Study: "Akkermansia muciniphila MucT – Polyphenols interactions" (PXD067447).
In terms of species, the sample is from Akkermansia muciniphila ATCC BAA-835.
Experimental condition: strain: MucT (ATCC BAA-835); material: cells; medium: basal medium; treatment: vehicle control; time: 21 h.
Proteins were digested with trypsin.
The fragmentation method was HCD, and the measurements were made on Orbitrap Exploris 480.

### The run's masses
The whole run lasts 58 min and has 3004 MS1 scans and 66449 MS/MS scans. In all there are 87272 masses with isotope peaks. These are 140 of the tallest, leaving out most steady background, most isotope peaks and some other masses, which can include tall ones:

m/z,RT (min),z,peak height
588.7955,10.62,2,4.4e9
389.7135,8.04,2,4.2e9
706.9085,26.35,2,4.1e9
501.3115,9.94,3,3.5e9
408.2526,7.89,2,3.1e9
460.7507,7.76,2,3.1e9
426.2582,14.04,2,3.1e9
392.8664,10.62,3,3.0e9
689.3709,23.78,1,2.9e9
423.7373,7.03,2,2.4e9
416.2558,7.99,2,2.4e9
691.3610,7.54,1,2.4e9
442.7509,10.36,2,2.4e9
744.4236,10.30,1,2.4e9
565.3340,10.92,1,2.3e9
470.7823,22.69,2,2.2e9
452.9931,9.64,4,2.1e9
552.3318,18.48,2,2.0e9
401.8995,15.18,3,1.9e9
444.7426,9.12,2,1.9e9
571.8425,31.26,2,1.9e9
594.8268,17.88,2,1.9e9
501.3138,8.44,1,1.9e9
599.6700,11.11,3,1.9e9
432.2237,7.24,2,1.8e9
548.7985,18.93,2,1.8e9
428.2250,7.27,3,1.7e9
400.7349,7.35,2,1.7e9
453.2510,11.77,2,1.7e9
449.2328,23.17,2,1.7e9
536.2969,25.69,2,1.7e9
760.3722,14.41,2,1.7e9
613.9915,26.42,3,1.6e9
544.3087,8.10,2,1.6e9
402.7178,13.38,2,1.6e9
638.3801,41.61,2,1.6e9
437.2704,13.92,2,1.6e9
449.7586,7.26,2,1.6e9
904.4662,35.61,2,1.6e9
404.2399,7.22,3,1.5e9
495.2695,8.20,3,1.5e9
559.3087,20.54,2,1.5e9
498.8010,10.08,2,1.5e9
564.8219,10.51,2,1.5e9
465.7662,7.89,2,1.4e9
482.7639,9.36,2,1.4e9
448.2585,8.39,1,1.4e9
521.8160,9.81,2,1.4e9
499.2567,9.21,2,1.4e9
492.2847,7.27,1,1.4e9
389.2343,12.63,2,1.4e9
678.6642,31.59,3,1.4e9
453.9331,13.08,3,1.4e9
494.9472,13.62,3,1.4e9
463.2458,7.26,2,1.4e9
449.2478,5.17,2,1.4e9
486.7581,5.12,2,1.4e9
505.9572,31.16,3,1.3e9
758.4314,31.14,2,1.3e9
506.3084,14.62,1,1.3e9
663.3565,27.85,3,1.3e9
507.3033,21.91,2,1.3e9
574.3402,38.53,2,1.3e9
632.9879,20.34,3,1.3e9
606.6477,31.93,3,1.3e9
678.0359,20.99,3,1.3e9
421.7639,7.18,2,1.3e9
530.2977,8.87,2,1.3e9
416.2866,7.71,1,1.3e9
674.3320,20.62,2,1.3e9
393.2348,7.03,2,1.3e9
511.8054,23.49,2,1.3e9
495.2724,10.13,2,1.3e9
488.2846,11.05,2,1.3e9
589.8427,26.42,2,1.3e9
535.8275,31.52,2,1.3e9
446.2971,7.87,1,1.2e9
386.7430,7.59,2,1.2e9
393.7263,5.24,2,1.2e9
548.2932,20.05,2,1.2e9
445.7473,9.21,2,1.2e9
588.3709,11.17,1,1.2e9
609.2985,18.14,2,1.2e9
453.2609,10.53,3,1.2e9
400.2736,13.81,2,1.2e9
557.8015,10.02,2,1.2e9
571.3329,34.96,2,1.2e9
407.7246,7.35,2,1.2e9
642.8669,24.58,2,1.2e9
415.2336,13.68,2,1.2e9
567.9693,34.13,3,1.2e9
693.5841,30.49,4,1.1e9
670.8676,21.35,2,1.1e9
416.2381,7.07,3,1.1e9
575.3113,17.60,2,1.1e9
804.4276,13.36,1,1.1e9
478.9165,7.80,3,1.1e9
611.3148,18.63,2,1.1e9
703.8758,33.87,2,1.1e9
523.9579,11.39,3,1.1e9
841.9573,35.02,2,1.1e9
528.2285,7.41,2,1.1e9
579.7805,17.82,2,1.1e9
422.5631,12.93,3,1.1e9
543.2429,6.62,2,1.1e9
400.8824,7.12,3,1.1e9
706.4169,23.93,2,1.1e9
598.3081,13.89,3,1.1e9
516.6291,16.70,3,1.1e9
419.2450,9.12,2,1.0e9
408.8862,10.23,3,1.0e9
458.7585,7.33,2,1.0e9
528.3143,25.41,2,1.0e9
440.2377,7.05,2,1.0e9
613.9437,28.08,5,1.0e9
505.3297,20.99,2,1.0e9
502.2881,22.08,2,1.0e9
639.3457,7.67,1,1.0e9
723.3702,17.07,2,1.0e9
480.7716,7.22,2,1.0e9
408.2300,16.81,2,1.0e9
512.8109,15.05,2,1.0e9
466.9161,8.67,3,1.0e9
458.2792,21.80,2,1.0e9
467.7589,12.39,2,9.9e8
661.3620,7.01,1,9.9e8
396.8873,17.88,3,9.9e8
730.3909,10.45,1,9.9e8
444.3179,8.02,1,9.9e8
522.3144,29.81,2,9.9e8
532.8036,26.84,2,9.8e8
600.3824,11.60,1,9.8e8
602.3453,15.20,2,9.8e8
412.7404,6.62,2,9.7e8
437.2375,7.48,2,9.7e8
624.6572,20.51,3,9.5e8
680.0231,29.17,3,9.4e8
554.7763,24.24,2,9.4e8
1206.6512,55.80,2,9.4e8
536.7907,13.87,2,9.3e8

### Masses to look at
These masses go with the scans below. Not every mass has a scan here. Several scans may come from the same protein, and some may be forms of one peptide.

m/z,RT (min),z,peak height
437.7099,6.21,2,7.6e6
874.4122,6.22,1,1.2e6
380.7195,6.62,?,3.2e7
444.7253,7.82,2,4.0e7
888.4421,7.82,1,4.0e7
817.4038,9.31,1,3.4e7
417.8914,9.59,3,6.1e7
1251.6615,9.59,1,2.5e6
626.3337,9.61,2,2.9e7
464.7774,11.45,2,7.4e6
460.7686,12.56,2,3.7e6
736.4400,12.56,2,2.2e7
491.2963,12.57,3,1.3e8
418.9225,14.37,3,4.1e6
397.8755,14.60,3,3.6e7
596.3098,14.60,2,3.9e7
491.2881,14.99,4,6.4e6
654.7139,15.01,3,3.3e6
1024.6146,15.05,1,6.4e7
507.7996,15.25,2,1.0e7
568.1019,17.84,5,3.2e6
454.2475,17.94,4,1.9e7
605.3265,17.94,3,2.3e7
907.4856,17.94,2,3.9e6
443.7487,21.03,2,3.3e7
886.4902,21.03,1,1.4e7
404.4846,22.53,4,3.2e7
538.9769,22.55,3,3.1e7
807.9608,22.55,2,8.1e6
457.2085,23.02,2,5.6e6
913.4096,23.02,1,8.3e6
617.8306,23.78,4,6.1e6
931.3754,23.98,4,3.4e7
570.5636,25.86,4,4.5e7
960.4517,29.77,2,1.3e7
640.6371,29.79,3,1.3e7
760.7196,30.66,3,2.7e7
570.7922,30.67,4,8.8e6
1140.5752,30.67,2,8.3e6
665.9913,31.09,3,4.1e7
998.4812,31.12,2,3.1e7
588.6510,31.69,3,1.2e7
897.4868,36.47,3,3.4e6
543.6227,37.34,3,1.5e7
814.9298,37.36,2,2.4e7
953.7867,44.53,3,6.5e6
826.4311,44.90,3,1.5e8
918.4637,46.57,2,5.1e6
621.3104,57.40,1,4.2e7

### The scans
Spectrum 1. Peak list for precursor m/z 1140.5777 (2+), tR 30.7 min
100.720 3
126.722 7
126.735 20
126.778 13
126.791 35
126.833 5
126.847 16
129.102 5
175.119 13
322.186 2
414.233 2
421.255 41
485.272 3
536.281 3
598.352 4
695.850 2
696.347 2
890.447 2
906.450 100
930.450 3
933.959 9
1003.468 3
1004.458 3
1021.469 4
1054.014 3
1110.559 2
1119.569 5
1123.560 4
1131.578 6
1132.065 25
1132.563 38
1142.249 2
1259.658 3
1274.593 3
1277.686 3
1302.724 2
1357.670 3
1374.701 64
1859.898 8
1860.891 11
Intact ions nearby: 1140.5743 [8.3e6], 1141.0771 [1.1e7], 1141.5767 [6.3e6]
Marked peaks: 175.119 [y_1]; 322.186 [y_2]; 421.255 [y_3]; 536.281 [y_4]; 906.450 [y_8]; 1021.469 [y_9]; 695.850 [y_12++]; 933.959 [y_16++]; 414.233 [b_4]; 485.272 [b_5]; 598.352 [b_6]; 890.447 [b_8]; 1259.658 [b_11]; 1374.701 [b_12]; 1859.898 [b_17]; 930.450 [b_17++]; 1003.468 [y_9-H2O]; 1004.458 [y_9-NH3]; 1274.593 [y_11-NH3]; 1054.014 [y_18-NH3++]; 1357.670 [b_12-NH3]; 129.102 [a_2]; 1131.578 [prec-H2O++]; 1132.065 [prec-NH3++]; 696.347 [y_12++ M+1]; 1132.563 [prec-NH3++ M+1]; 1860.891 [b_17 M+1]
Best hit: GVKEAIYEVNRDPAMADVFR
Confidence: almost certain, 99%

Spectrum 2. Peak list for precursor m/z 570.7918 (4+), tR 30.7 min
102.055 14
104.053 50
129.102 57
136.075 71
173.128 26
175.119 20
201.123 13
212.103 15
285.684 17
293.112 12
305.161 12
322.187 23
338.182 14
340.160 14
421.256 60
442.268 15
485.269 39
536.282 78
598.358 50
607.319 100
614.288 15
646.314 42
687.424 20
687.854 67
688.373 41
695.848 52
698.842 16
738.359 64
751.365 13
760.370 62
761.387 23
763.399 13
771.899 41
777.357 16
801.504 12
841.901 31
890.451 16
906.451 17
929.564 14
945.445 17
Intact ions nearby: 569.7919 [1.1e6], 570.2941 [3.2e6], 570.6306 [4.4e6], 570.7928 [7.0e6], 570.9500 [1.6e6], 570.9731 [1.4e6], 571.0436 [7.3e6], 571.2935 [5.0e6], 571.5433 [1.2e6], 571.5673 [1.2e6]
The same neutral mass as scan 1, at another charge and at about the same time. Shared peaks include that scan's b_5, b_6, y_1, y_2, y_3, y_4, y_8 and y_12++.
Marked peaks: 175.119 [y_1]; 322.187 [y_2]; 421.256 [y_3]; 536.282 [y_4]; 607.319 [y_5]; 738.359 [y_6]; 906.451 [y_8]; 646.314 [y_11++]; 695.848 [y_12++]; 760.370 [y_13++]; 841.901 [y_14++]; 485.269 [b_5]; 598.358 [b_6]; 687.854 [b_12++]; 771.899 [b_14++]; 305.161 [y_2-NH3]; 751.365 [y_13-H2O++]; 129.102 [a_2]; 293.112 [internal YE]; 442.268 [internal KEAI]; 102.055 [immonium E]; 104.053 [immonium M]; 136.075 [immonium Y]
Best hit: GVKEAIYEVNRDPAMADVFR
Confidence: almost certain, 99%

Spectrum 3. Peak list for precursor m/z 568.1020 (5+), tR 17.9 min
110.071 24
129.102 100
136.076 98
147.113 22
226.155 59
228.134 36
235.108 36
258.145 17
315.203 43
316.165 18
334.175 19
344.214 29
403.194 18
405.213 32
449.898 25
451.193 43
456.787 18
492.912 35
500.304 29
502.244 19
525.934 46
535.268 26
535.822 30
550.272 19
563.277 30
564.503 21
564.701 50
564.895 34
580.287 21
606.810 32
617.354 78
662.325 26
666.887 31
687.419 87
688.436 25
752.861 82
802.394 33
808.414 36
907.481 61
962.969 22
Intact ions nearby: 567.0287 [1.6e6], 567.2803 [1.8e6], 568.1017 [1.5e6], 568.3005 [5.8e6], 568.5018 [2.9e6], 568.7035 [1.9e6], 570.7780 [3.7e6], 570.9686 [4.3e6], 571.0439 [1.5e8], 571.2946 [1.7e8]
Marked peaks: 147.113 [y_1]; 315.203 [y_3]; 687.419 [y_6]; 344.214 [y_6++]; 456.787 [y_8++]; 500.304 [y_9++]; 535.822 [y_10++]; 617.354 [y_11++]; 666.887 [y_12++]; 606.810 [b_10++]; 752.861 [b_12++]; 502.244 [b_12+++]; 802.394 [b_13++]; 535.268 [b_13+++]; 962.969 [b_16++]; 129.102 [y_1-H2O]; 564.503 [prec-H2O^5]; 564.701 [prec-NH3^5]; 226.155 [internal PK]; 235.108 [internal YA]; 334.175 [internal VYA]; 136.076 [immonium Y]
Best hit: QDRENGRIKDYEVYASPKPFKPAK
Confidence: highly likely, 90%

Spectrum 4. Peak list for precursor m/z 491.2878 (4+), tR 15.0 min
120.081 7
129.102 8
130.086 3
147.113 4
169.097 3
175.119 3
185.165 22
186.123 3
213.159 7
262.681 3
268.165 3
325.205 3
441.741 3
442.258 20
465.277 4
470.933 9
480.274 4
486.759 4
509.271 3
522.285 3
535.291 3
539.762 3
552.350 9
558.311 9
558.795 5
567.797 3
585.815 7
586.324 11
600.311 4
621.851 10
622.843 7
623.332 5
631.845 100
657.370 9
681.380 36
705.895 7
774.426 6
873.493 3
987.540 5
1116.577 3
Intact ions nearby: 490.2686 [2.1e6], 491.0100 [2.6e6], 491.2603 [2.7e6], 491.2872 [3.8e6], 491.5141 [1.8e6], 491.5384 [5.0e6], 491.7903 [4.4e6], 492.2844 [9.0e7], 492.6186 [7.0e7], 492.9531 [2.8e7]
Marked peaks: 147.113 [y_1]; 509.271 [y_5]; 774.426 [y_7]; 873.493 [y_8]; 621.851 [y_12++]; 657.370 [y_13++]; 705.895 [y_14++]; 470.933 [y_14+++]; 552.350 [b_6]; 325.205 [b_7++]; 130.086 [y_1-NH3]; 268.165 [b_3-NH3]; 129.102 [a_2]; 120.081 [immonium F]
Best hit: VGKPVAPAAGQLVHKGSFAK
Confidence: highly likely, 90%

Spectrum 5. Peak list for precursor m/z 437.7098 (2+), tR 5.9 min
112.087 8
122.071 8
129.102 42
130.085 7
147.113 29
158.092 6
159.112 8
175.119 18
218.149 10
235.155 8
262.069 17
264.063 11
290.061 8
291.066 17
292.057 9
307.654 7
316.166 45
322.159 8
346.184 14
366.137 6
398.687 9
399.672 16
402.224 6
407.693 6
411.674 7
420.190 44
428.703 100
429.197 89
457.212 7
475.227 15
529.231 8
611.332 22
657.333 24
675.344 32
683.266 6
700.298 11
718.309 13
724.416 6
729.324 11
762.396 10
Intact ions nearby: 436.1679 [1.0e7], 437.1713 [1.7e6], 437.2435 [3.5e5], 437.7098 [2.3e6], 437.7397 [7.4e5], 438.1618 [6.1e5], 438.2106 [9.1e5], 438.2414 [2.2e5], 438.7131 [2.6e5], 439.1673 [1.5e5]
Marked peaks: 175.119 [y_1]; 346.184 [y_3]; 475.227 [y_4]; 316.166 [y_5++]; 529.231 [b_4]; 700.298 [b_6]; 158.092 [y_1-NH3]; 457.212 [y_4-H2O]; 307.654 [y_5-NH3++]; 729.324 [y_6-NH3]; 683.266 [b_6-NH3]; 428.703 [prec-H2O++]; 429.197 [prec-NH3++]; 112.087 [immonium R-NH3]
Best hit: QDRENGR
Confidence: almost certain, 99%

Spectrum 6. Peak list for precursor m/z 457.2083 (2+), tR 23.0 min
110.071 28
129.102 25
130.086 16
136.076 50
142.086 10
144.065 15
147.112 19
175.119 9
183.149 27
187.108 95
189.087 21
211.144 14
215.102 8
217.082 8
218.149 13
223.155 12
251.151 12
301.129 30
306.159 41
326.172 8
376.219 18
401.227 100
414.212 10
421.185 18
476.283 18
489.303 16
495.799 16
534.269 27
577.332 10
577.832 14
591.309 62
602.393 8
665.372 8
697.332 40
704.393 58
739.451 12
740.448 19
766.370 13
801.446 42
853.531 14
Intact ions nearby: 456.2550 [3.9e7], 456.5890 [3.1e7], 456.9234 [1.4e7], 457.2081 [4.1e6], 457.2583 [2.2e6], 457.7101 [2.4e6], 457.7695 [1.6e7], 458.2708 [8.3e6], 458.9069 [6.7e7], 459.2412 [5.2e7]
Marked peaks: 175.119 [y_1]; 306.159 [y_2]; 421.185 [y_3]; 534.269 [y_4]; 697.332 [y_5]; 217.082 [b_2]; 189.087 [a_2]; 136.076 [immonium Y]
Best hit: DTYLDMR
Confidence: almost certain, 99%
Probable co-eluting peptide: IPLDISTR (2+), giving 211.144 [b_2]; 476.283 [y_4]; 591.309 [y_5]; 704.393 [y_6]; 801.446 [y_7]

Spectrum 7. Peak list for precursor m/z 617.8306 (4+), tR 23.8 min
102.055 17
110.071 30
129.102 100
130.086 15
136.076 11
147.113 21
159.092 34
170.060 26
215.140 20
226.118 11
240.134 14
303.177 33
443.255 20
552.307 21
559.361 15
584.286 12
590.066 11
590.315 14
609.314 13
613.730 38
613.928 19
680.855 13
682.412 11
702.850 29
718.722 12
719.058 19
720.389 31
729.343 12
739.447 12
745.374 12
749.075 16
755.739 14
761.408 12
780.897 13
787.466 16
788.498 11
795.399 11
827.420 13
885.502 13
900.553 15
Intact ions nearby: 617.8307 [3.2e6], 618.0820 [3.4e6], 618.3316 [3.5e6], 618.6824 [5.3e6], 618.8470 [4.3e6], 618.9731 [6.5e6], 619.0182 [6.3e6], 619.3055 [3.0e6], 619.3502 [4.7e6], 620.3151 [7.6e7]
Marked peaks: 147.113 [y_1]; 559.361 [y_5]; 787.466 [y_7]; 900.553 [y_8]; 718.722 [y_19+++]; 761.408 [y_20+++]; 129.102 [y_1-H2O]; 130.086 [y_1-NH3]; 110.071 [immonium H]; 159.092 [immonium W]; 719.058 [y_19+++ M+1]
Best hit: WQGDNPRHPHMIVLDLGKVQK
Confidence: highly likely, 90%

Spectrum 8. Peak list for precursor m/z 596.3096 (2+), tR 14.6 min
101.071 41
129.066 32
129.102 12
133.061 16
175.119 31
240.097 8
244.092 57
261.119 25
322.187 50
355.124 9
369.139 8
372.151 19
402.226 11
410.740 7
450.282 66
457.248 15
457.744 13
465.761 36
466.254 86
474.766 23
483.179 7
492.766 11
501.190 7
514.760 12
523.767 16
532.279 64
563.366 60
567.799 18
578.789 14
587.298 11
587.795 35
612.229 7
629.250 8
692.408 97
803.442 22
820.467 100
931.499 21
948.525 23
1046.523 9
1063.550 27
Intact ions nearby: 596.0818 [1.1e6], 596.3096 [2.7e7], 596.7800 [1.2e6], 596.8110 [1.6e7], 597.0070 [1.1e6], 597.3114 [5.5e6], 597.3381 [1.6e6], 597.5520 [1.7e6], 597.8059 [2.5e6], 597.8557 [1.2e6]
Marked peaks: 175.119 [y_1]; 322.187 [y_2]; 450.282 [y_3]; 563.366 [y_4]; 692.408 [y_5]; 820.467 [y_6]; 410.740 [y_6++]; 948.525 [y_7]; 474.766 [y_7++]; 1063.550 [y_8]; 532.279 [y_8++]; 567.799 [y_9++]; 129.066 [b_2]; 244.092 [b_3]; 372.151 [b_4]; 629.250 [b_6]; 803.442 [y_6-NH3]; 402.226 [y_6-NH3++]; 931.499 [y_7-NH3]; 465.761 [y_7-H2O++]; 466.254 [y_7-NH3++]; 1046.523 [y_8-NH3]; 523.767 [y_8-NH3++]; 355.124 [b_4-NH3]; 483.179 [b_5-NH3]; 612.229 [b_6-NH3]; 101.071 [a_2]; 587.298 [prec-H2O++]; 587.795 [prec-NH3++]; 501.190 [internal DQQE]
Best hit: GADQQEIKFR
Confidence: almost certain, 99%

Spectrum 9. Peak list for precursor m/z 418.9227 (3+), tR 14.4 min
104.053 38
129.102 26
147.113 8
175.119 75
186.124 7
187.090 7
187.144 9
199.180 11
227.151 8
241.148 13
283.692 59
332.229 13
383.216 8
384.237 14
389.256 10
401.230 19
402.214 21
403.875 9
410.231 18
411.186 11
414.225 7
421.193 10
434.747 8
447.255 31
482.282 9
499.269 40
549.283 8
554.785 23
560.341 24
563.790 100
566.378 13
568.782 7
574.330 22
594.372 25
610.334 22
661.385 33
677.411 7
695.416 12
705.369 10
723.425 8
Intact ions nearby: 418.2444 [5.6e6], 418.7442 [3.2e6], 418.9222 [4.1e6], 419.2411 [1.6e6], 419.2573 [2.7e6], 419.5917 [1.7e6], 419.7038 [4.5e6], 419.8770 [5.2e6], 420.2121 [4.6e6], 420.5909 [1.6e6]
Marked peaks: 147.113 [y_1]; 332.229 [y_3]; 447.255 [y_4]; 560.341 [y_5]; 661.385 [y_6]; 384.237 [b_4]; 241.148 [b_5++]; 594.372 [b_6]; 695.416 [b_7]; 129.102 [y_1-H2O]; 677.411 [b_7-H2O]; 566.378 [a_6]
Best hit: GIRGPITLDGKK
Confidence: almost certain, 99%

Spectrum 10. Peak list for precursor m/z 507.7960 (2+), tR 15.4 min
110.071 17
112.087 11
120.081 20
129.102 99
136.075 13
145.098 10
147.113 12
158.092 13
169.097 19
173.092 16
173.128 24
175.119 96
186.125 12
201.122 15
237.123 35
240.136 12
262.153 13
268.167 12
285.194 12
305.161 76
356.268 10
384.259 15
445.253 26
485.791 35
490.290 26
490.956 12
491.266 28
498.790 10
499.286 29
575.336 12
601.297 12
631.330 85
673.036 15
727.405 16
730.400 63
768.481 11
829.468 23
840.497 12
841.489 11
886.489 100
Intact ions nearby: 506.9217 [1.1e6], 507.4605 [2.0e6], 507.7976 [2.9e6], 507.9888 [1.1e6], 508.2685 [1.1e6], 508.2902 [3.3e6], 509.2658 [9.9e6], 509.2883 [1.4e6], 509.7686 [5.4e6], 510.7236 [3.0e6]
Marked peaks: 175.119 [y_1]; 445.253 [y_4]; 631.330 [y_5]; 730.400 [y_6]; 829.468 [y_7]; 886.489 [y_8]; 186.125 [b_2]; 285.194 [b_3]; 384.259 [b_4]; 158.092 [y_1-NH3]; 169.097 [b_2-NH3]; 268.167 [b_3-NH3]; 356.268 [a_4]; 498.790 [prec-H2O++]; 499.286 [prec-NH3++]; 112.087 [immonium R-NH3]
Best hit: KGVVWVNGR
Confidence: almost certain, 99%

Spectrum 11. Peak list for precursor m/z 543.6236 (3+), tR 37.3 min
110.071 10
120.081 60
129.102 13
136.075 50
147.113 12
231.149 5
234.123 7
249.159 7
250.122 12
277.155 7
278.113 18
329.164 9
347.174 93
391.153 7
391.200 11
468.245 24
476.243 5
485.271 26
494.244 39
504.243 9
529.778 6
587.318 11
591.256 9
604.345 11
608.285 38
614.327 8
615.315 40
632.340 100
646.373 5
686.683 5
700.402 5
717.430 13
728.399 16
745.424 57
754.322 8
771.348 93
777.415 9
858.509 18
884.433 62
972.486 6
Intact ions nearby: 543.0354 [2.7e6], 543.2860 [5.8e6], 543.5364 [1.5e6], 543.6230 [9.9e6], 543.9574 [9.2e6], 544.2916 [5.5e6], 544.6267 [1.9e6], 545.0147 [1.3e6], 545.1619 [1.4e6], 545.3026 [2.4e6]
Marked peaks: 147.113 [y_1]; 250.122 [y_2]; 347.174 [y_3]; 494.244 [y_4]; 608.285 [y_5]; 771.348 [y_6]; 884.433 [y_7]; 485.271 [b_4]; 632.340 [b_5]; 745.424 [b_6]; 858.509 [b_7]; 129.102 [y_1-H2O]; 329.164 [y_3-H2O]; 591.256 [y_5-NH3]; 754.322 [y_6-NH3]; 468.245 [b_4-NH3]; 614.327 [b_5-H2O]; 615.315 [b_5-NH3]; 728.399 [b_6-NH3]; 604.345 [a_5]; 717.430 [a_6]; 249.159 [internal IY-CO]; 277.155 [internal IY]; 278.113 [internal YN]; 391.200 [internal IYN]; 504.243 [internal LENF]; 120.081 [immonium F]; 136.075 [immonium Y]
Best hit: KLENFLIYNFPCK
Confidence: almost certain, 99%

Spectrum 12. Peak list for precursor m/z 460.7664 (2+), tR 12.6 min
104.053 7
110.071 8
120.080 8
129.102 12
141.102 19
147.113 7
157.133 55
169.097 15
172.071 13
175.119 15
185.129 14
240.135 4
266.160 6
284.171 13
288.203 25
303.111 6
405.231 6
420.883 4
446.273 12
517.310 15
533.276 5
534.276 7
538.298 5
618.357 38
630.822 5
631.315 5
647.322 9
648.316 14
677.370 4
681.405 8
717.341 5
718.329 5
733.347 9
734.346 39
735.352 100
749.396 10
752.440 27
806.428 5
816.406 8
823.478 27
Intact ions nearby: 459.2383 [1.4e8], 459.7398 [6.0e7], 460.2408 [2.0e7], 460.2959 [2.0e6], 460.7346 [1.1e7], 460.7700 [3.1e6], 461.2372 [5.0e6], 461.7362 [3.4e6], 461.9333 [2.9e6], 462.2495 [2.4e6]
Marked peaks: 147.113 [y_1]; 284.171 [y_2]; 681.405 [y_6]; 752.440 [y_7]; 823.478 [y_8]; 169.097 [b_2]; 240.135 [b_3]; 538.298 [b_6]; 129.102 [y_1-H2O]; 266.160 [y_2-H2O]; 141.102 [a_2]; 110.071 [immonium H]
Best hit: PAAGQLVHK
Confidence: highly likely, 90%

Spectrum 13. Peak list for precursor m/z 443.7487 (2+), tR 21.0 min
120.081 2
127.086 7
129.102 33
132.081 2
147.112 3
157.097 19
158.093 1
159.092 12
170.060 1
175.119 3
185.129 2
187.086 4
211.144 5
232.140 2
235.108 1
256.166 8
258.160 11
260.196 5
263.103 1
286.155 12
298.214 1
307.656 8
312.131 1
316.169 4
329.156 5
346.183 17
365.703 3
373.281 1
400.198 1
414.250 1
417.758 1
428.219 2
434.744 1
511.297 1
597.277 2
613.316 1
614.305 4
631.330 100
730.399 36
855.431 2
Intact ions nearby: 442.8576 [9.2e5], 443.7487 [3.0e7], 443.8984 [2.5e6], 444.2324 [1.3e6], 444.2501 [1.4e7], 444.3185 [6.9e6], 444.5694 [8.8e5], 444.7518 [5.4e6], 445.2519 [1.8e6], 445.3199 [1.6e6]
Against scan 10, this peptide measures about 128.09 Da lighter. Recurring here: that scan's y_1, y_5 and y_6. Shifted by that mass: scan 10's b_3 to 157.097 (b_2 here), b_4 to 256.166 (b_3 here).
Marked peaks: 175.119 [y_1]; 232.140 [y_2]; 346.183 [y_3]; 631.330 [y_5]; 316.169 [y_5++]; 730.399 [y_6]; 365.703 [y_6++]; 157.097 [b_2]; 256.166 [b_3]; 158.093 [y_1-NH3]; 329.156 [y_3-NH3]; 614.305 [y_5-NH3]; 307.656 [y_5-NH3++]; 129.102 [a_2]; 434.744 [prec-H2O++]; 258.160 [internal VW-CO]; 286.155 [internal VW]; 400.198 [internal WVN]; 159.092 [immonium W]
Best hit: GVVWVNGR
Confidence: almost certain, 99%

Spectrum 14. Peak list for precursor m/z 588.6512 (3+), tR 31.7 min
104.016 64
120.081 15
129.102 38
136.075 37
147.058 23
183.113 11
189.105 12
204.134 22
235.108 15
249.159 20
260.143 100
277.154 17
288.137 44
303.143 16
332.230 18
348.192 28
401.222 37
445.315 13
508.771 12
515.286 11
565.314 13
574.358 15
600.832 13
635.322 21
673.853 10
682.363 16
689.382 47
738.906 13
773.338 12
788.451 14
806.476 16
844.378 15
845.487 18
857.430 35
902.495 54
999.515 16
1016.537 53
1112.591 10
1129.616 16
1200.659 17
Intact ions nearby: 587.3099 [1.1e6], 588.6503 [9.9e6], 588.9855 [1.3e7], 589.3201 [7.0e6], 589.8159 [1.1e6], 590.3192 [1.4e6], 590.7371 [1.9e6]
Marked peaks: 845.487 [y_7]; 902.495 [y_8]; 1016.537 [y_9]; 508.771 [y_9++]; 129.102 [y_1-H2O]; 999.515 [y_9-NH3]; 136.075 [immonium Y]
Best hit: VEK[Acetyl]SVYNGENLVSRK
Confidence: about even, 55%
Other candidates: KAASGDQDALSQLAFIK as its M+1 isotope, less likely, 20%

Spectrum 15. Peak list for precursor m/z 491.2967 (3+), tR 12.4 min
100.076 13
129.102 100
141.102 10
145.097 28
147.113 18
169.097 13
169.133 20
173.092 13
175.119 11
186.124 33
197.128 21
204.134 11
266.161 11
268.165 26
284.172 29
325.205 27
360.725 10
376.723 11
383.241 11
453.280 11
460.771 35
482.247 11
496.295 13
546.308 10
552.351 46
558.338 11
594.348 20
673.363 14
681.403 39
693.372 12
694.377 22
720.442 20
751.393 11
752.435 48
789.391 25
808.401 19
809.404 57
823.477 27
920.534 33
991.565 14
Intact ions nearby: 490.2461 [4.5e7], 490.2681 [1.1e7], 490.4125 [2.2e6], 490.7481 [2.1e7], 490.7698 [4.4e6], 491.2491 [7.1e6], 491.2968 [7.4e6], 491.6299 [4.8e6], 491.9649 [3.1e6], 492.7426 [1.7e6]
Relative to scan 4, this peptide measures about 490.25 Da lighter. The peaks in common include that scan's b_6, b_7++ and y_1. Moved by the same mass, divided by the ion's charge: scan 4's y_7 to 284.172 (y_2 here), y_8 to 383.241 (y_3 here), y_12++ to 376.723 (y_7++ here), y_14++ to 460.771 (y_9++ here).
Marked peaks: 147.113 [y_1]; 284.172 [y_2]; 383.241 [y_3]; 681.403 [y_6]; 752.435 [y_7]; 376.723 [y_7++]; 823.477 [y_8]; 920.534 [y_9]; 460.771 [y_9++]; 991.565 [y_10]; 496.295 [y_10++]; 594.348 [y_12++]; 552.351 [b_6]; 325.205 [b_7++]; 720.442 [b_8]; 360.725 [b_8++]; 266.161 [y_2-H2O]; 268.165 [b_3-NH3]; 129.102 [a_2]; 141.102 [internal AP-CO]; 169.097 [internal AP]; 169.133 [internal PV-CO]; 186.124 [internal GK]; 197.128 [internal PV]
Best hit: VGKPVAPAAGQLVHK
Confidence: almost certain, 99%

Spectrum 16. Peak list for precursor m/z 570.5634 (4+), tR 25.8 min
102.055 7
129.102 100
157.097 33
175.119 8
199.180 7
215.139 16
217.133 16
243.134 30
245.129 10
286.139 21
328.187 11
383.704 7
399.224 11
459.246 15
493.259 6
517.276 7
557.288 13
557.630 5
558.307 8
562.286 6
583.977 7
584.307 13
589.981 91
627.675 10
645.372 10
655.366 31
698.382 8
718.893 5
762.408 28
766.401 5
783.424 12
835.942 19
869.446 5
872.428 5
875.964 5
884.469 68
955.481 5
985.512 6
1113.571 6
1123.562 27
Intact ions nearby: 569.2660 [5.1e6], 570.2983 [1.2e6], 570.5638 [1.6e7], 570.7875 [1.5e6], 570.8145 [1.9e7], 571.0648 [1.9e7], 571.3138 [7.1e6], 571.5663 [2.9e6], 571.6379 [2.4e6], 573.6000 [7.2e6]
Marked peaks: 175.119 [y_1]; 459.246 [y_3]; 655.366 [y_5]; 328.187 [y_5++]; 783.424 [y_6]; 955.481 [y_8]; 1123.562 [y_10]; 562.286 [y_10++]; 718.893 [y_13++]; 762.408 [y_14++]; 835.942 [y_15++]; 557.630 [y_15+++]; 884.469 [y_16++]; 589.981 [y_16+++]; 627.675 [y_17+++]; 157.097 [b_2]; 286.139 [b_3]; 399.224 [b_4]; 766.401 [y_6-NH3]; 383.704 [y_6-NH3++]; 129.102 [a_2]; 215.139 [internal EL-CO]; 217.133 [internal PF-CO]; 243.134 [internal EL]; 245.129 [internal PF]; 517.276 [internal PFSGK]; 645.372 [internal PFSGKK]; 102.055 [immonium E]
Best hit: GVELIPFSGKKPAGDQPVFHR
Confidence: about even, 50%
Other candidates: GVELLPFSGKKPAGDQPVFHR, about even, 50%

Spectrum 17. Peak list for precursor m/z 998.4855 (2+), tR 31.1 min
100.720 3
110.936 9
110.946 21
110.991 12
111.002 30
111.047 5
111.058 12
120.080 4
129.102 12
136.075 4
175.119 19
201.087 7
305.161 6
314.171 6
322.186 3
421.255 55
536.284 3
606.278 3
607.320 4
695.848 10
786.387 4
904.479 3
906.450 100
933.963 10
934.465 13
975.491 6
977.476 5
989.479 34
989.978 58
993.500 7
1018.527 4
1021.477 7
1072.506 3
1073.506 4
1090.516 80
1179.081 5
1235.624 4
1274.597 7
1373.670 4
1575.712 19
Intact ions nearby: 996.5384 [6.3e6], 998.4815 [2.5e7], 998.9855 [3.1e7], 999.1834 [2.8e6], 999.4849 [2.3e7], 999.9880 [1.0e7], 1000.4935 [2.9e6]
Against scan 2, the neutral mass is about 284.18 Da lighter. Shared peaks include scan 2's y_1, y_2, y_3, y_4, y_5, y_8 and y_12++. Moved by the same mass: that scan's b_5 to 201.087 (b_2 here), b_6 to 314.171 (b_3 here).
Marked peaks: 175.119 [y_1]; 322.186 [y_2]; 421.255 [y_3]; 536.284 [y_4]; 607.320 [y_5]; 906.450 [y_8]; 1021.477 [y_9]; 695.848 [y_12++]; 933.963 [y_16++]; 201.087 [b_2]; 314.171 [b_3]; 606.278 [b_5]; 975.491 [b_8]; 1090.516 [b_9]; 1575.712 [b_14]; 305.161 [y_2-NH3]; 1274.597 [y_11-NH3]; 1373.670 [y_12-NH3]; 1072.506 [b_9-H2O]; 989.479 [prec-H2O++]; 989.978 [prec-NH3++]; 120.080 [immonium F]; 136.075 [immonium Y]; 934.465 [y_16++ M+1]; 1073.506 [b_9-H2O M+1]
Best hit: EAIYEVNRDPAMADVFR
Confidence: almost certain, 99%

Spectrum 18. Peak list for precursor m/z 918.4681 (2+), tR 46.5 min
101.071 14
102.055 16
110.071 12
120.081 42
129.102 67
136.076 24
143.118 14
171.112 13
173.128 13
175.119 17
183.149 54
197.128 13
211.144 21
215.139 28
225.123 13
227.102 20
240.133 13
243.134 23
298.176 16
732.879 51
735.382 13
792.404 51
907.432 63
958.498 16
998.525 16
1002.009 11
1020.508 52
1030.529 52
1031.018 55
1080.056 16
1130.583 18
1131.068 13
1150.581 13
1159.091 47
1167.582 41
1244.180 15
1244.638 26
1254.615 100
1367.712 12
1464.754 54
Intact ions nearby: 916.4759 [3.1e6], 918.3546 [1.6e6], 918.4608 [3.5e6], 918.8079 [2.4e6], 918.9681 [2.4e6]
Marked peaks: 175.119 [y_1]; 735.382 [y_6]; 792.404 [y_7]; 907.432 [y_8]; 1020.508 [y_9]; 1167.582 [y_10]; 1254.615 [y_11]; 1464.754 [y_13]; 732.879 [y_13++]; 243.134 [b_2]; 225.123 [b_2-H2O]; 102.055 [a_1]; 215.139 [a_2]; 183.149 [internal PI-CO]; 211.144 [internal PI]; 227.102 [internal EP]; 298.176 [internal PIS]; 120.081 [immonium F]
Best hit: ELEPISFLDGTMNITR
Confidence: almost certain, 99%

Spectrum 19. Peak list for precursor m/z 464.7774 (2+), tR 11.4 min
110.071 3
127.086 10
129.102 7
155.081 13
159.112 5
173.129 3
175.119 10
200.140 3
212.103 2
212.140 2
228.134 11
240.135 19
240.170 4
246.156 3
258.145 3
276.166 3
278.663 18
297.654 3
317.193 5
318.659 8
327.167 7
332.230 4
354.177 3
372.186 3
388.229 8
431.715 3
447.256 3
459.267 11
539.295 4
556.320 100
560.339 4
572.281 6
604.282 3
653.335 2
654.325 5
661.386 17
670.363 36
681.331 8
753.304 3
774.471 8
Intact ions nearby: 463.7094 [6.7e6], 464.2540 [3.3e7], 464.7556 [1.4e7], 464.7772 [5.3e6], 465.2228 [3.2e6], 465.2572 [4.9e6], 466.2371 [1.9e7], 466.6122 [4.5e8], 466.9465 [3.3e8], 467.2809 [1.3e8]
Compared with scan 9, this peptide measures about 326.21 Da lighter. Recurring here: that scan's y_3, y_4, y_5 and y_6.
Marked peaks: 332.230 [y_3]; 447.256 [y_4]; 560.339 [y_5]; 661.386 [y_6]; 774.471 [y_7]; 155.081 [b_2]; 129.102 [y_1-H2O]; 127.086 [a_2]; 240.170 [a_3]
Best hit: GPITLDGKK
Confidence: almost certain, 99%
Probable co-eluting peptide: GSINPAAAAR (2+), giving 175.119 [y_1]; 246.156 [y_2]; 258.145 [b_3]; 317.193 [y_3]; 372.186 [b_4]; 388.229 [y_4]; 459.267 [y_5]; 556.320 [y_6]; 670.363 [y_7]

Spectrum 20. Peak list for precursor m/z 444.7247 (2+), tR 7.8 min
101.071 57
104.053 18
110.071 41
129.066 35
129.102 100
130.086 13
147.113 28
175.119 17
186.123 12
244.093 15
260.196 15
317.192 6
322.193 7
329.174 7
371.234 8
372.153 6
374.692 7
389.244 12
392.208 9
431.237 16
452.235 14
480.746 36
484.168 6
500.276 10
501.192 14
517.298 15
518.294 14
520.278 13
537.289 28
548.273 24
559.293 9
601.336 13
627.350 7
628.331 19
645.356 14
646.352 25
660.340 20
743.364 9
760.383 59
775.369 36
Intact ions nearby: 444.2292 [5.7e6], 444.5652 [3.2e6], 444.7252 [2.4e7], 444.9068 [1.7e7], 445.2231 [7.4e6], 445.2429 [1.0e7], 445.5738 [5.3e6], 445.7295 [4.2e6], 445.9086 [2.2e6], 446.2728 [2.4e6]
Against scan 8, this peptide measures about 303.17 Da lighter. Recurring here: that scan's b_2, b_3 and b_4. Moved by the same mass: that scan's y_3 to 147.113 (y_1 here), y_4 to 260.196 (y_2 here), y_6 to 517.298 (y_4 here), y_7 to 645.356 (y_5 here), y_8 to 760.383 (y_6 here).
Marked peaks: 147.113 [y_1]; 260.196 [y_2]; 517.298 [y_4]; 645.356 [y_5]; 760.383 [y_6]; 129.066 [b_2]; 244.093 [b_3]; 372.153 [b_4]; 129.102 [y_1-H2O]; 130.086 [y_1-NH3]; 500.276 [y_4-NH3]; 627.350 [y_5-H2O]; 628.331 [y_5-NH3]; 101.071 [a_2]; 501.192 [internal DQQE]
Best hit: GADQQEIK
Confidence: almost certain, 99%
Probable co-eluting peptide: MKIGKDTQNAAR (3+), giving 175.119 [y_1]; 317.192 [y_3]; 431.237 [y_4]; 559.293 [y_5]; 660.340 [y_6]; 775.369 [y_7]

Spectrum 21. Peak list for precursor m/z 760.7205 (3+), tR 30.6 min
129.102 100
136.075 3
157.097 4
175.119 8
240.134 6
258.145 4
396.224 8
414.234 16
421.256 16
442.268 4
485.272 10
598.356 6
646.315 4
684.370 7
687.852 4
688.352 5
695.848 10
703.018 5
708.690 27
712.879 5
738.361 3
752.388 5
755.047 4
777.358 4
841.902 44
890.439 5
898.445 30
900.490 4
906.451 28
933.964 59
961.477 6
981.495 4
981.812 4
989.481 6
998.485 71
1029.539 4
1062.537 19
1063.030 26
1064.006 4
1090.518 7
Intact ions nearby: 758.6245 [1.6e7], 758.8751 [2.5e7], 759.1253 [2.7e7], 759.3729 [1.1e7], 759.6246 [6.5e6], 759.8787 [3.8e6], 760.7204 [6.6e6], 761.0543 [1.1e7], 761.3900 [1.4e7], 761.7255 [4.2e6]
The same neutral mass as scan 1, in a different charge state and at about the same time. The peaks in common include that scan's b_4, b_5, b_6, y_1, y_3, y_8, y_12++ and y_16++.
Marked peaks: 175.119 [y_1]; 421.256 [y_3]; 738.361 [y_6]; 906.451 [y_8]; 646.315 [y_11++]; 695.848 [y_12++]; 841.902 [y_14++]; 898.445 [y_15++]; 933.964 [y_16++]; 998.485 [y_17++]; 1062.537 [y_18++]; 708.690 [y_18+++]; 157.097 [b_2]; 414.234 [b_4]; 485.272 [b_5]; 598.356 [b_6]; 687.852 [b_12++]; 989.481 [y_17-H2O++]; 396.224 [b_4-H2O]; 129.102 [a_2]; 755.047 [prec-NH3+++]; 240.134 [internal KE-H2O]; 258.145 [internal KE]; 442.268 [internal KEAI]; 136.075 [immonium Y]; 688.352 [b_12++ M+1]; 1063.030 [y_18++ M+1]
Best hit: GVKEAIYEVNRDPAMADVFR
Confidence: almost certain, 99%

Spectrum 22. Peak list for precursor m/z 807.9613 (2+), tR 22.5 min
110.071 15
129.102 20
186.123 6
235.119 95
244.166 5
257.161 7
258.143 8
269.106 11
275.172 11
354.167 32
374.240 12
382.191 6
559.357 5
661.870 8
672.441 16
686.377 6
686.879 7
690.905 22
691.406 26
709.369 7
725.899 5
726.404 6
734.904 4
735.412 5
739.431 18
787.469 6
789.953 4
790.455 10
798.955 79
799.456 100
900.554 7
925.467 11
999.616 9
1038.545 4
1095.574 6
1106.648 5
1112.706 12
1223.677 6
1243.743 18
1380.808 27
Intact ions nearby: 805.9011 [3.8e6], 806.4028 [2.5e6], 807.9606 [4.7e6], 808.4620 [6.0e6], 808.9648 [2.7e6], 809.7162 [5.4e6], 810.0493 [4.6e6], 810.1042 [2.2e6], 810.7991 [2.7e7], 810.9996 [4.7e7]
Compared with scan 7, this peptide measures about 853.39 Da lighter. Shared peaks include scan 7's y_5, y_7 and y_8.
Marked peaks: 275.172 [y_2]; 374.240 [y_3]; 559.357 [y_5]; 672.441 [y_6]; 787.469 [y_7]; 900.554 [y_8]; 999.616 [y_9]; 1112.706 [y_10]; 1243.743 [y_11]; 1380.808 [y_12]; 690.905 [y_12++]; 739.431 [y_13++]; 235.119 [b_2]; 734.904 [b_13++]; 129.102 [y_1-H2O]; 257.161 [y_2-H2O]; 258.143 [y_2-NH3]; 354.167 [b_3-H2O]; 925.467 [b_8-H2O]; 1095.574 [b_10-H2O]; 1223.677 [b_11-H2O]; 661.870 [b_12-H2O++]; 725.899 [b_13-H2O++]; 798.955 [prec-H2O++]; 186.123 [internal GK]; 269.106 [internal HM]; 382.191 [internal HMI]; 110.071 [immonium H]; 691.406 [y_12++ M+1]; 726.404 [b_13-H2O++ M+1]; 735.412 [b_13++ M+1]; 799.456 [prec-H2O++ M+1]
Best hit: HPHMIVLDLGKVQK
Confidence: almost certain, 99%

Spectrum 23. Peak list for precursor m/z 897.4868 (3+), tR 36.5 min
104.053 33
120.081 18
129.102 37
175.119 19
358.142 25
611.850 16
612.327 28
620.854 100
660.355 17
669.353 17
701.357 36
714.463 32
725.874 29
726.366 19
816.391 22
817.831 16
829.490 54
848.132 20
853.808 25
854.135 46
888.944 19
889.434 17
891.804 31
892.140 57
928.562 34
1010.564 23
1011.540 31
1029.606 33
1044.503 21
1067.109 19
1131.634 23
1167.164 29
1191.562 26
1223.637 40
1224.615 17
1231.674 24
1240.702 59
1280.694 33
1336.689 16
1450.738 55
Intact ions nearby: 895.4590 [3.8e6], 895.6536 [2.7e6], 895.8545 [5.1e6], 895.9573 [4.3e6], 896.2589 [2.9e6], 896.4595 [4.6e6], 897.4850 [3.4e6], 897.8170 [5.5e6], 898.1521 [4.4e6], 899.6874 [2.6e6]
Marked peaks: 175.119 [y_1]; 714.463 [y_6]; 829.490 [y_7]; 928.562 [y_8]; 1029.606 [y_9]; 1240.702 [y_11]; 620.854 [y_11++]; 1010.564 [y_18++]; 1067.109 [y_19++]; 1131.634 [y_20++]; 1167.164 [y_21++]; 1231.674 [y_22++]; 853.808 [y_23+++]; 358.142 [b_3]; 1011.540 [b_9]; 1336.689 [b_12]; 1450.738 [b_13]; 725.874 [b_13++]; 611.850 [y_11-H2O++]; 891.804 [prec-NH3+++]; 104.053 [immonium M]; 854.135 [y_23+++ M+1]; 892.140 [prec-NH3+++ M+1]
Best hit: MPEAELARLPDLNPNTVDALNKLR
Confidence: almost certain, 99%

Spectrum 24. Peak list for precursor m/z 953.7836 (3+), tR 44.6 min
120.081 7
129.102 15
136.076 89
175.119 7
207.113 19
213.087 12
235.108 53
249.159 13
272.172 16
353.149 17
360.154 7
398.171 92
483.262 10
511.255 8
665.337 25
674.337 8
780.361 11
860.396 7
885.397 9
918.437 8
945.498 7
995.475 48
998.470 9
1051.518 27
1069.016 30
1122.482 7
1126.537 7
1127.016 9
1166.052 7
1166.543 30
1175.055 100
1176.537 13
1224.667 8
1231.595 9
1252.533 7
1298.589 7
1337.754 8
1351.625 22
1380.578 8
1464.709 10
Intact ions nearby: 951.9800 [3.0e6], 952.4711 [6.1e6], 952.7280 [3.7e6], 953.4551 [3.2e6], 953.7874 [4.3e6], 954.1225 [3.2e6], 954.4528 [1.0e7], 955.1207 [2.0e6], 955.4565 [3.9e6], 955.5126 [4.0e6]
Marked peaks: 175.119 [y_1]; 665.337 [y_6]; 780.361 [y_7]; 1051.518 [y_10]; 1166.543 [y_11]; 1351.625 [y_13]; 1464.709 [y_14]; 918.437 [y_17++]; 995.475 [y_19++]; 1069.016 [y_20++]; 1175.055 [y_22++]; 1231.595 [y_23++]; 235.108 [b_2]; 398.171 [b_3]; 511.255 [b_4]; 1166.052 [y_22-H2O++]; 207.113 [a_2]; 483.262 [a_4]; 213.087 [internal PD]; 360.154 [internal PDF]; 120.081 [immonium F]; 136.076 [immonium Y]
Best hit: YAYLPDFPGFSHINADGTLDFATNGR
Confidence: almost certain, 99%

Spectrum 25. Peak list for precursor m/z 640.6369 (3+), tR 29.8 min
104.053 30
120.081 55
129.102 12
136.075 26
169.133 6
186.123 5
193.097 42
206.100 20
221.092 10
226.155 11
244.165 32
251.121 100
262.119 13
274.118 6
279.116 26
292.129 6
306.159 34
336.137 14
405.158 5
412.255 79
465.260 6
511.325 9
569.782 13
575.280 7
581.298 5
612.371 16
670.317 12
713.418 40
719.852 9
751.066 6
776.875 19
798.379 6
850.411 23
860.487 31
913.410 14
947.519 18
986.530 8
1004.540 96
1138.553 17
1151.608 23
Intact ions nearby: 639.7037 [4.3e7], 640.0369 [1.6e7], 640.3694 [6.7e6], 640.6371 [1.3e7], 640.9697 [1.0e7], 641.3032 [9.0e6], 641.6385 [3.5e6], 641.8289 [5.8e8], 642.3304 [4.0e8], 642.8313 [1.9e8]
Marked peaks: 306.159 [y_2]; 798.379 [y_6]; 913.410 [y_7]; 1138.553 [y_9]; 569.782 [y_9++]; 670.317 [y_11++]; 719.852 [y_12++]; 776.875 [y_13++]; 850.411 [y_14++]; 221.092 [b_2]; 193.097 [a_2]; 104.053 [immonium M]; 120.081 [immonium F]; 136.075 [immonium Y]
Best hit: GYFNVSNPKDTYLDMR
Confidence: almost certain, 99%

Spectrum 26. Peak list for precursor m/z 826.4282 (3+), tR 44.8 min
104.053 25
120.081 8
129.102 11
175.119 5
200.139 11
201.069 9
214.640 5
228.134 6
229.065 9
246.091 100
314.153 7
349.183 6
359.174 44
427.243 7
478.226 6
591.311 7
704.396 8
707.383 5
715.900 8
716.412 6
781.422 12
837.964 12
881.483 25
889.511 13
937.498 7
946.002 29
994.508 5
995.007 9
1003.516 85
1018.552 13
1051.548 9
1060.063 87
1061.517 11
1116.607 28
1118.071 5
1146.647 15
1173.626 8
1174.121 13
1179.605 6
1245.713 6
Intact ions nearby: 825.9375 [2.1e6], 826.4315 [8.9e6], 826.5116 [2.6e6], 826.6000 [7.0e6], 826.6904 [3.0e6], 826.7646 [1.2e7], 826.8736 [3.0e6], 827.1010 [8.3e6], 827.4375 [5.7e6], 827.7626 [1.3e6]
Marked peaks: none made
Best hit: unidentified

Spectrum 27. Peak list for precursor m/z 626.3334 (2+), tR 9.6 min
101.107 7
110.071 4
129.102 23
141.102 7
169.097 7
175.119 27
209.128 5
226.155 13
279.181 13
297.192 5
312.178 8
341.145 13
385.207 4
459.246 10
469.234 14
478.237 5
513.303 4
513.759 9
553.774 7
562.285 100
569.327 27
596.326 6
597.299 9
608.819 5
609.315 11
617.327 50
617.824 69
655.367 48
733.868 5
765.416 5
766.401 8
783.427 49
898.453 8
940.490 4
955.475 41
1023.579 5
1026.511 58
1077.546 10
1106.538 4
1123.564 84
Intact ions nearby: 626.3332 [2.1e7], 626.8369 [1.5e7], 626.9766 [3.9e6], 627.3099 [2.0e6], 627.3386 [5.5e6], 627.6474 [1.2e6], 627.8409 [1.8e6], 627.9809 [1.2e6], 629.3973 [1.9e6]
Marked peaks: 175.119 [y_1]; 312.178 [y_2]; 459.246 [y_3]; 655.367 [y_5]; 783.427 [y_6]; 898.453 [y_7]; 955.475 [y_8]; 478.237 [y_8++]; 1026.511 [y_9]; 513.759 [y_9++]; 1123.564 [y_10]; 562.285 [y_10++]; 226.155 [b_2]; 297.192 [b_3]; 597.299 [b_6]; 940.490 [b_9]; 1077.546 [b_10]; 766.401 [y_6-NH3]; 1106.538 [y_10-NH3]; 553.774 [y_10-NH3++]; 209.128 [b_2-NH3]; 279.181 [b_3-H2O]; 101.107 [a_1]; 617.327 [prec-H2O++]; 617.824 [prec-NH3++]; 141.102 [internal PA-CO]; 169.097 [internal PA]; 341.145 [internal DQP]; 110.071 [immonium H]
Best hit: KPAGDQPVFHR
Confidence: almost certain, 99%

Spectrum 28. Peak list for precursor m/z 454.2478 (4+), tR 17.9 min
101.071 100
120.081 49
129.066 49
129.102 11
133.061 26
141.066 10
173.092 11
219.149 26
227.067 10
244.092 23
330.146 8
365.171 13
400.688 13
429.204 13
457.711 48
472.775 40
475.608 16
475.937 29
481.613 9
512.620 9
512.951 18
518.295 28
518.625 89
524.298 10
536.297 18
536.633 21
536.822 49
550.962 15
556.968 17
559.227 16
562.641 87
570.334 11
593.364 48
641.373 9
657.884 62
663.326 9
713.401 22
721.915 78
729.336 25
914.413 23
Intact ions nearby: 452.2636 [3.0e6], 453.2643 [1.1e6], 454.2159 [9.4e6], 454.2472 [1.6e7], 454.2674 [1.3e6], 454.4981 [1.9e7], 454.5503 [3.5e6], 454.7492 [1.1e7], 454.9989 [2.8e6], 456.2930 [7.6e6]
Against scan 8, the neutral mass is about 622.36 Da heavier. Shared peaks include that scan's b_2 and b_3. Moved by the same mass, divided by the ion's charge: that scan's y_6++ to 721.915 (y_12++ here).
Marked peaks: 570.334 [y_5]; 641.373 [y_6]; 472.775 [y_8++]; 536.822 [y_9++]; 593.364 [y_10++]; 657.884 [y_11++]; 721.915 [y_12++]; 481.613 [y_12+++]; 524.298 [y_13+++]; 562.641 [y_14+++]; 129.066 [b_2]; 244.092 [b_3]; 713.401 [y_12-NH3++]; 101.071 [a_2]; 518.295 [internal EIKF]; 120.081 [immonium F]
Best hit: GADQQEIKFRAPVQAR
Confidence: almost certain, 99%

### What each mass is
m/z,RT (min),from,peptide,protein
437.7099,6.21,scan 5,QDRENGR,Beta-galactosidase (B2UM60)
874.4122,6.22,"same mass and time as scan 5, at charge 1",QDRENGR,Beta-galactosidase (B2UM60)
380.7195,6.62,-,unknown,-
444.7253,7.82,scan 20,GADQQEIK,Beta-galactosidase (B2UM60)
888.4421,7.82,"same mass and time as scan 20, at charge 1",GADQQEIK,Beta-galactosidase (B2UM60)
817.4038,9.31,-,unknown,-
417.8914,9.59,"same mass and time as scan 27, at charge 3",KPAGDQPVFHR,Beta-galactosidase (B2UM60)
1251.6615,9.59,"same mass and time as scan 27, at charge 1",KPAGDQPVFHR,Beta-galactosidase (B2UM60)
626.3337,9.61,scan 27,KPAGDQPVFHR,Beta-galactosidase (B2UM60)
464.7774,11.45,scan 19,GPITLDGKK,Beta-galactosidase (B2UM60)
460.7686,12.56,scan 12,PAAGQLVHK,Beta-galactosidase (B2UM60)
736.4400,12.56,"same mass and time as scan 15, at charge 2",VGKPVAPAAGQLVHK,Beta-galactosidase (B2UM60)
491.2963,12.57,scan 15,VGKPVAPAAGQLVHK,Beta-galactosidase (B2UM60)
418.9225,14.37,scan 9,GIRGPITLDGKK,Beta-galactosidase (B2UM60)
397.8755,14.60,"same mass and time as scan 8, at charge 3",GADQQEIKFR,Beta-galactosidase (B2UM60)
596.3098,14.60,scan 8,GADQQEIKFR,Beta-galactosidase (B2UM60)
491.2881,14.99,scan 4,VGKPVAPAAGQLVHKGSFAK,Beta-galactosidase (B2UM60)
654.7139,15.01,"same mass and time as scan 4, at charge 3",VGKPVAPAAGQLVHKGSFAK,Beta-galactosidase (B2UM60)
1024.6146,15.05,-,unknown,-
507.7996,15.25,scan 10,KGVVWVNGR,Beta-galactosidase (B2UM60)
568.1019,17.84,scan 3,QDRENGRIKDYEVYASPKPFKPAK,Beta-galactosidase (B2UM60)
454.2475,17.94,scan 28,GADQQEIKFRAPVQAR,Beta-galactosidase (B2UM60)
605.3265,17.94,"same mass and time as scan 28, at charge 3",GADQQEIKFRAPVQAR,Beta-galactosidase (B2UM60)
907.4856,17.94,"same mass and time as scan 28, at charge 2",GADQQEIKFRAPVQAR,Beta-galactosidase (B2UM60)
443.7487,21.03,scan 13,GVVWVNGR,Beta-galactosidase (B2UM60)
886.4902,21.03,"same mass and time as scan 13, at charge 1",GVVWVNGR,Beta-galactosidase (B2UM60)
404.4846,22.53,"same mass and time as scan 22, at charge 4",HPHMIVLDLGKVQK,Beta-galactosidase (B2UM60)
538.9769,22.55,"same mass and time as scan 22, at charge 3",HPHMIVLDLGKVQK,Beta-galactosidase (B2UM60)
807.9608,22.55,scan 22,HPHMIVLDLGKVQK,Beta-galactosidase (B2UM60)
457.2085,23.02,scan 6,DTYLDMR,Beta-galactosidase (B2UM60)
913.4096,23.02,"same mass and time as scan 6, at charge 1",DTYLDMR,Beta-galactosidase (B2UM60)
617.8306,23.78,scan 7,WQGDNPRHPHMIVLDLGKVQK,Beta-galactosidase (B2UM60)
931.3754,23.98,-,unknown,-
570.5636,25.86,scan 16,GVELIPFSGKKPAGDQPVFHR (I or L uncertain),Beta-galactosidase (B2UM60)
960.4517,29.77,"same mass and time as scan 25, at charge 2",GYFNVSNPKDTYLDMR,Beta-galactosidase (B2UM60)
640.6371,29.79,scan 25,GYFNVSNPKDTYLDMR,Beta-galactosidase (B2UM60)
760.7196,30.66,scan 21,GVKEAIYEVNRDPAMADVFR,Beta-galactosidase (B2UM60)
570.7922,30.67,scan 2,GVKEAIYEVNRDPAMADVFR,Beta-galactosidase (B2UM60)
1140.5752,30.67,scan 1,GVKEAIYEVNRDPAMADVFR,Beta-galactosidase (B2UM60)
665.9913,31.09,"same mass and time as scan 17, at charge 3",EAIYEVNRDPAMADVFR,Beta-galactosidase (B2UM60)
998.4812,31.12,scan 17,EAIYEVNRDPAMADVFR,Beta-galactosidase (B2UM60)
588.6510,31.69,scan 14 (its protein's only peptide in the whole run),VEK[Acetyl]SVYNGENLVSRK (uncertain),"tRNA3(Ser)-specific nuclease WapA (A0A6N2TAY2), if the peptide is right (rests on one peptide)"
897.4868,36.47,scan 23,MPEAELARLPDLNPNTVDALNKLR,lspA
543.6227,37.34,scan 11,KLENFLIYNFPCK,Beta-galactosidase (B2UM60)
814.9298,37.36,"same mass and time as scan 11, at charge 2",KLENFLIYNFPCK,Beta-galactosidase (B2UM60)
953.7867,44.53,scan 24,YAYLPDFPGFSHINADGTLDFATNGR,lspA
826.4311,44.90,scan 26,unknown,-
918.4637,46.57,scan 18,ELEPISFLDGTMNITR,lspA
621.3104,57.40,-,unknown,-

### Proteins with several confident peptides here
- Scans 1, 2, 3, 4, 5, 6, 7, 8, 9, 10, 11, 12, 13, 15, 16, 17, 19, 20, 21, 22, 25, 27 and 28: 21 peptides of Beta-galactosidase (Amuc_1686, B2UM60). These scans cover residues 488-548, 553-561, 603-658, 727-747 and 757-780 of its 780 residues.
- Scans 18, 23 and 24: 3 peptides of Lipoprotein signal peptidase (lspA, B2UM85). These scans cover residues 56-121 of its 257 residues.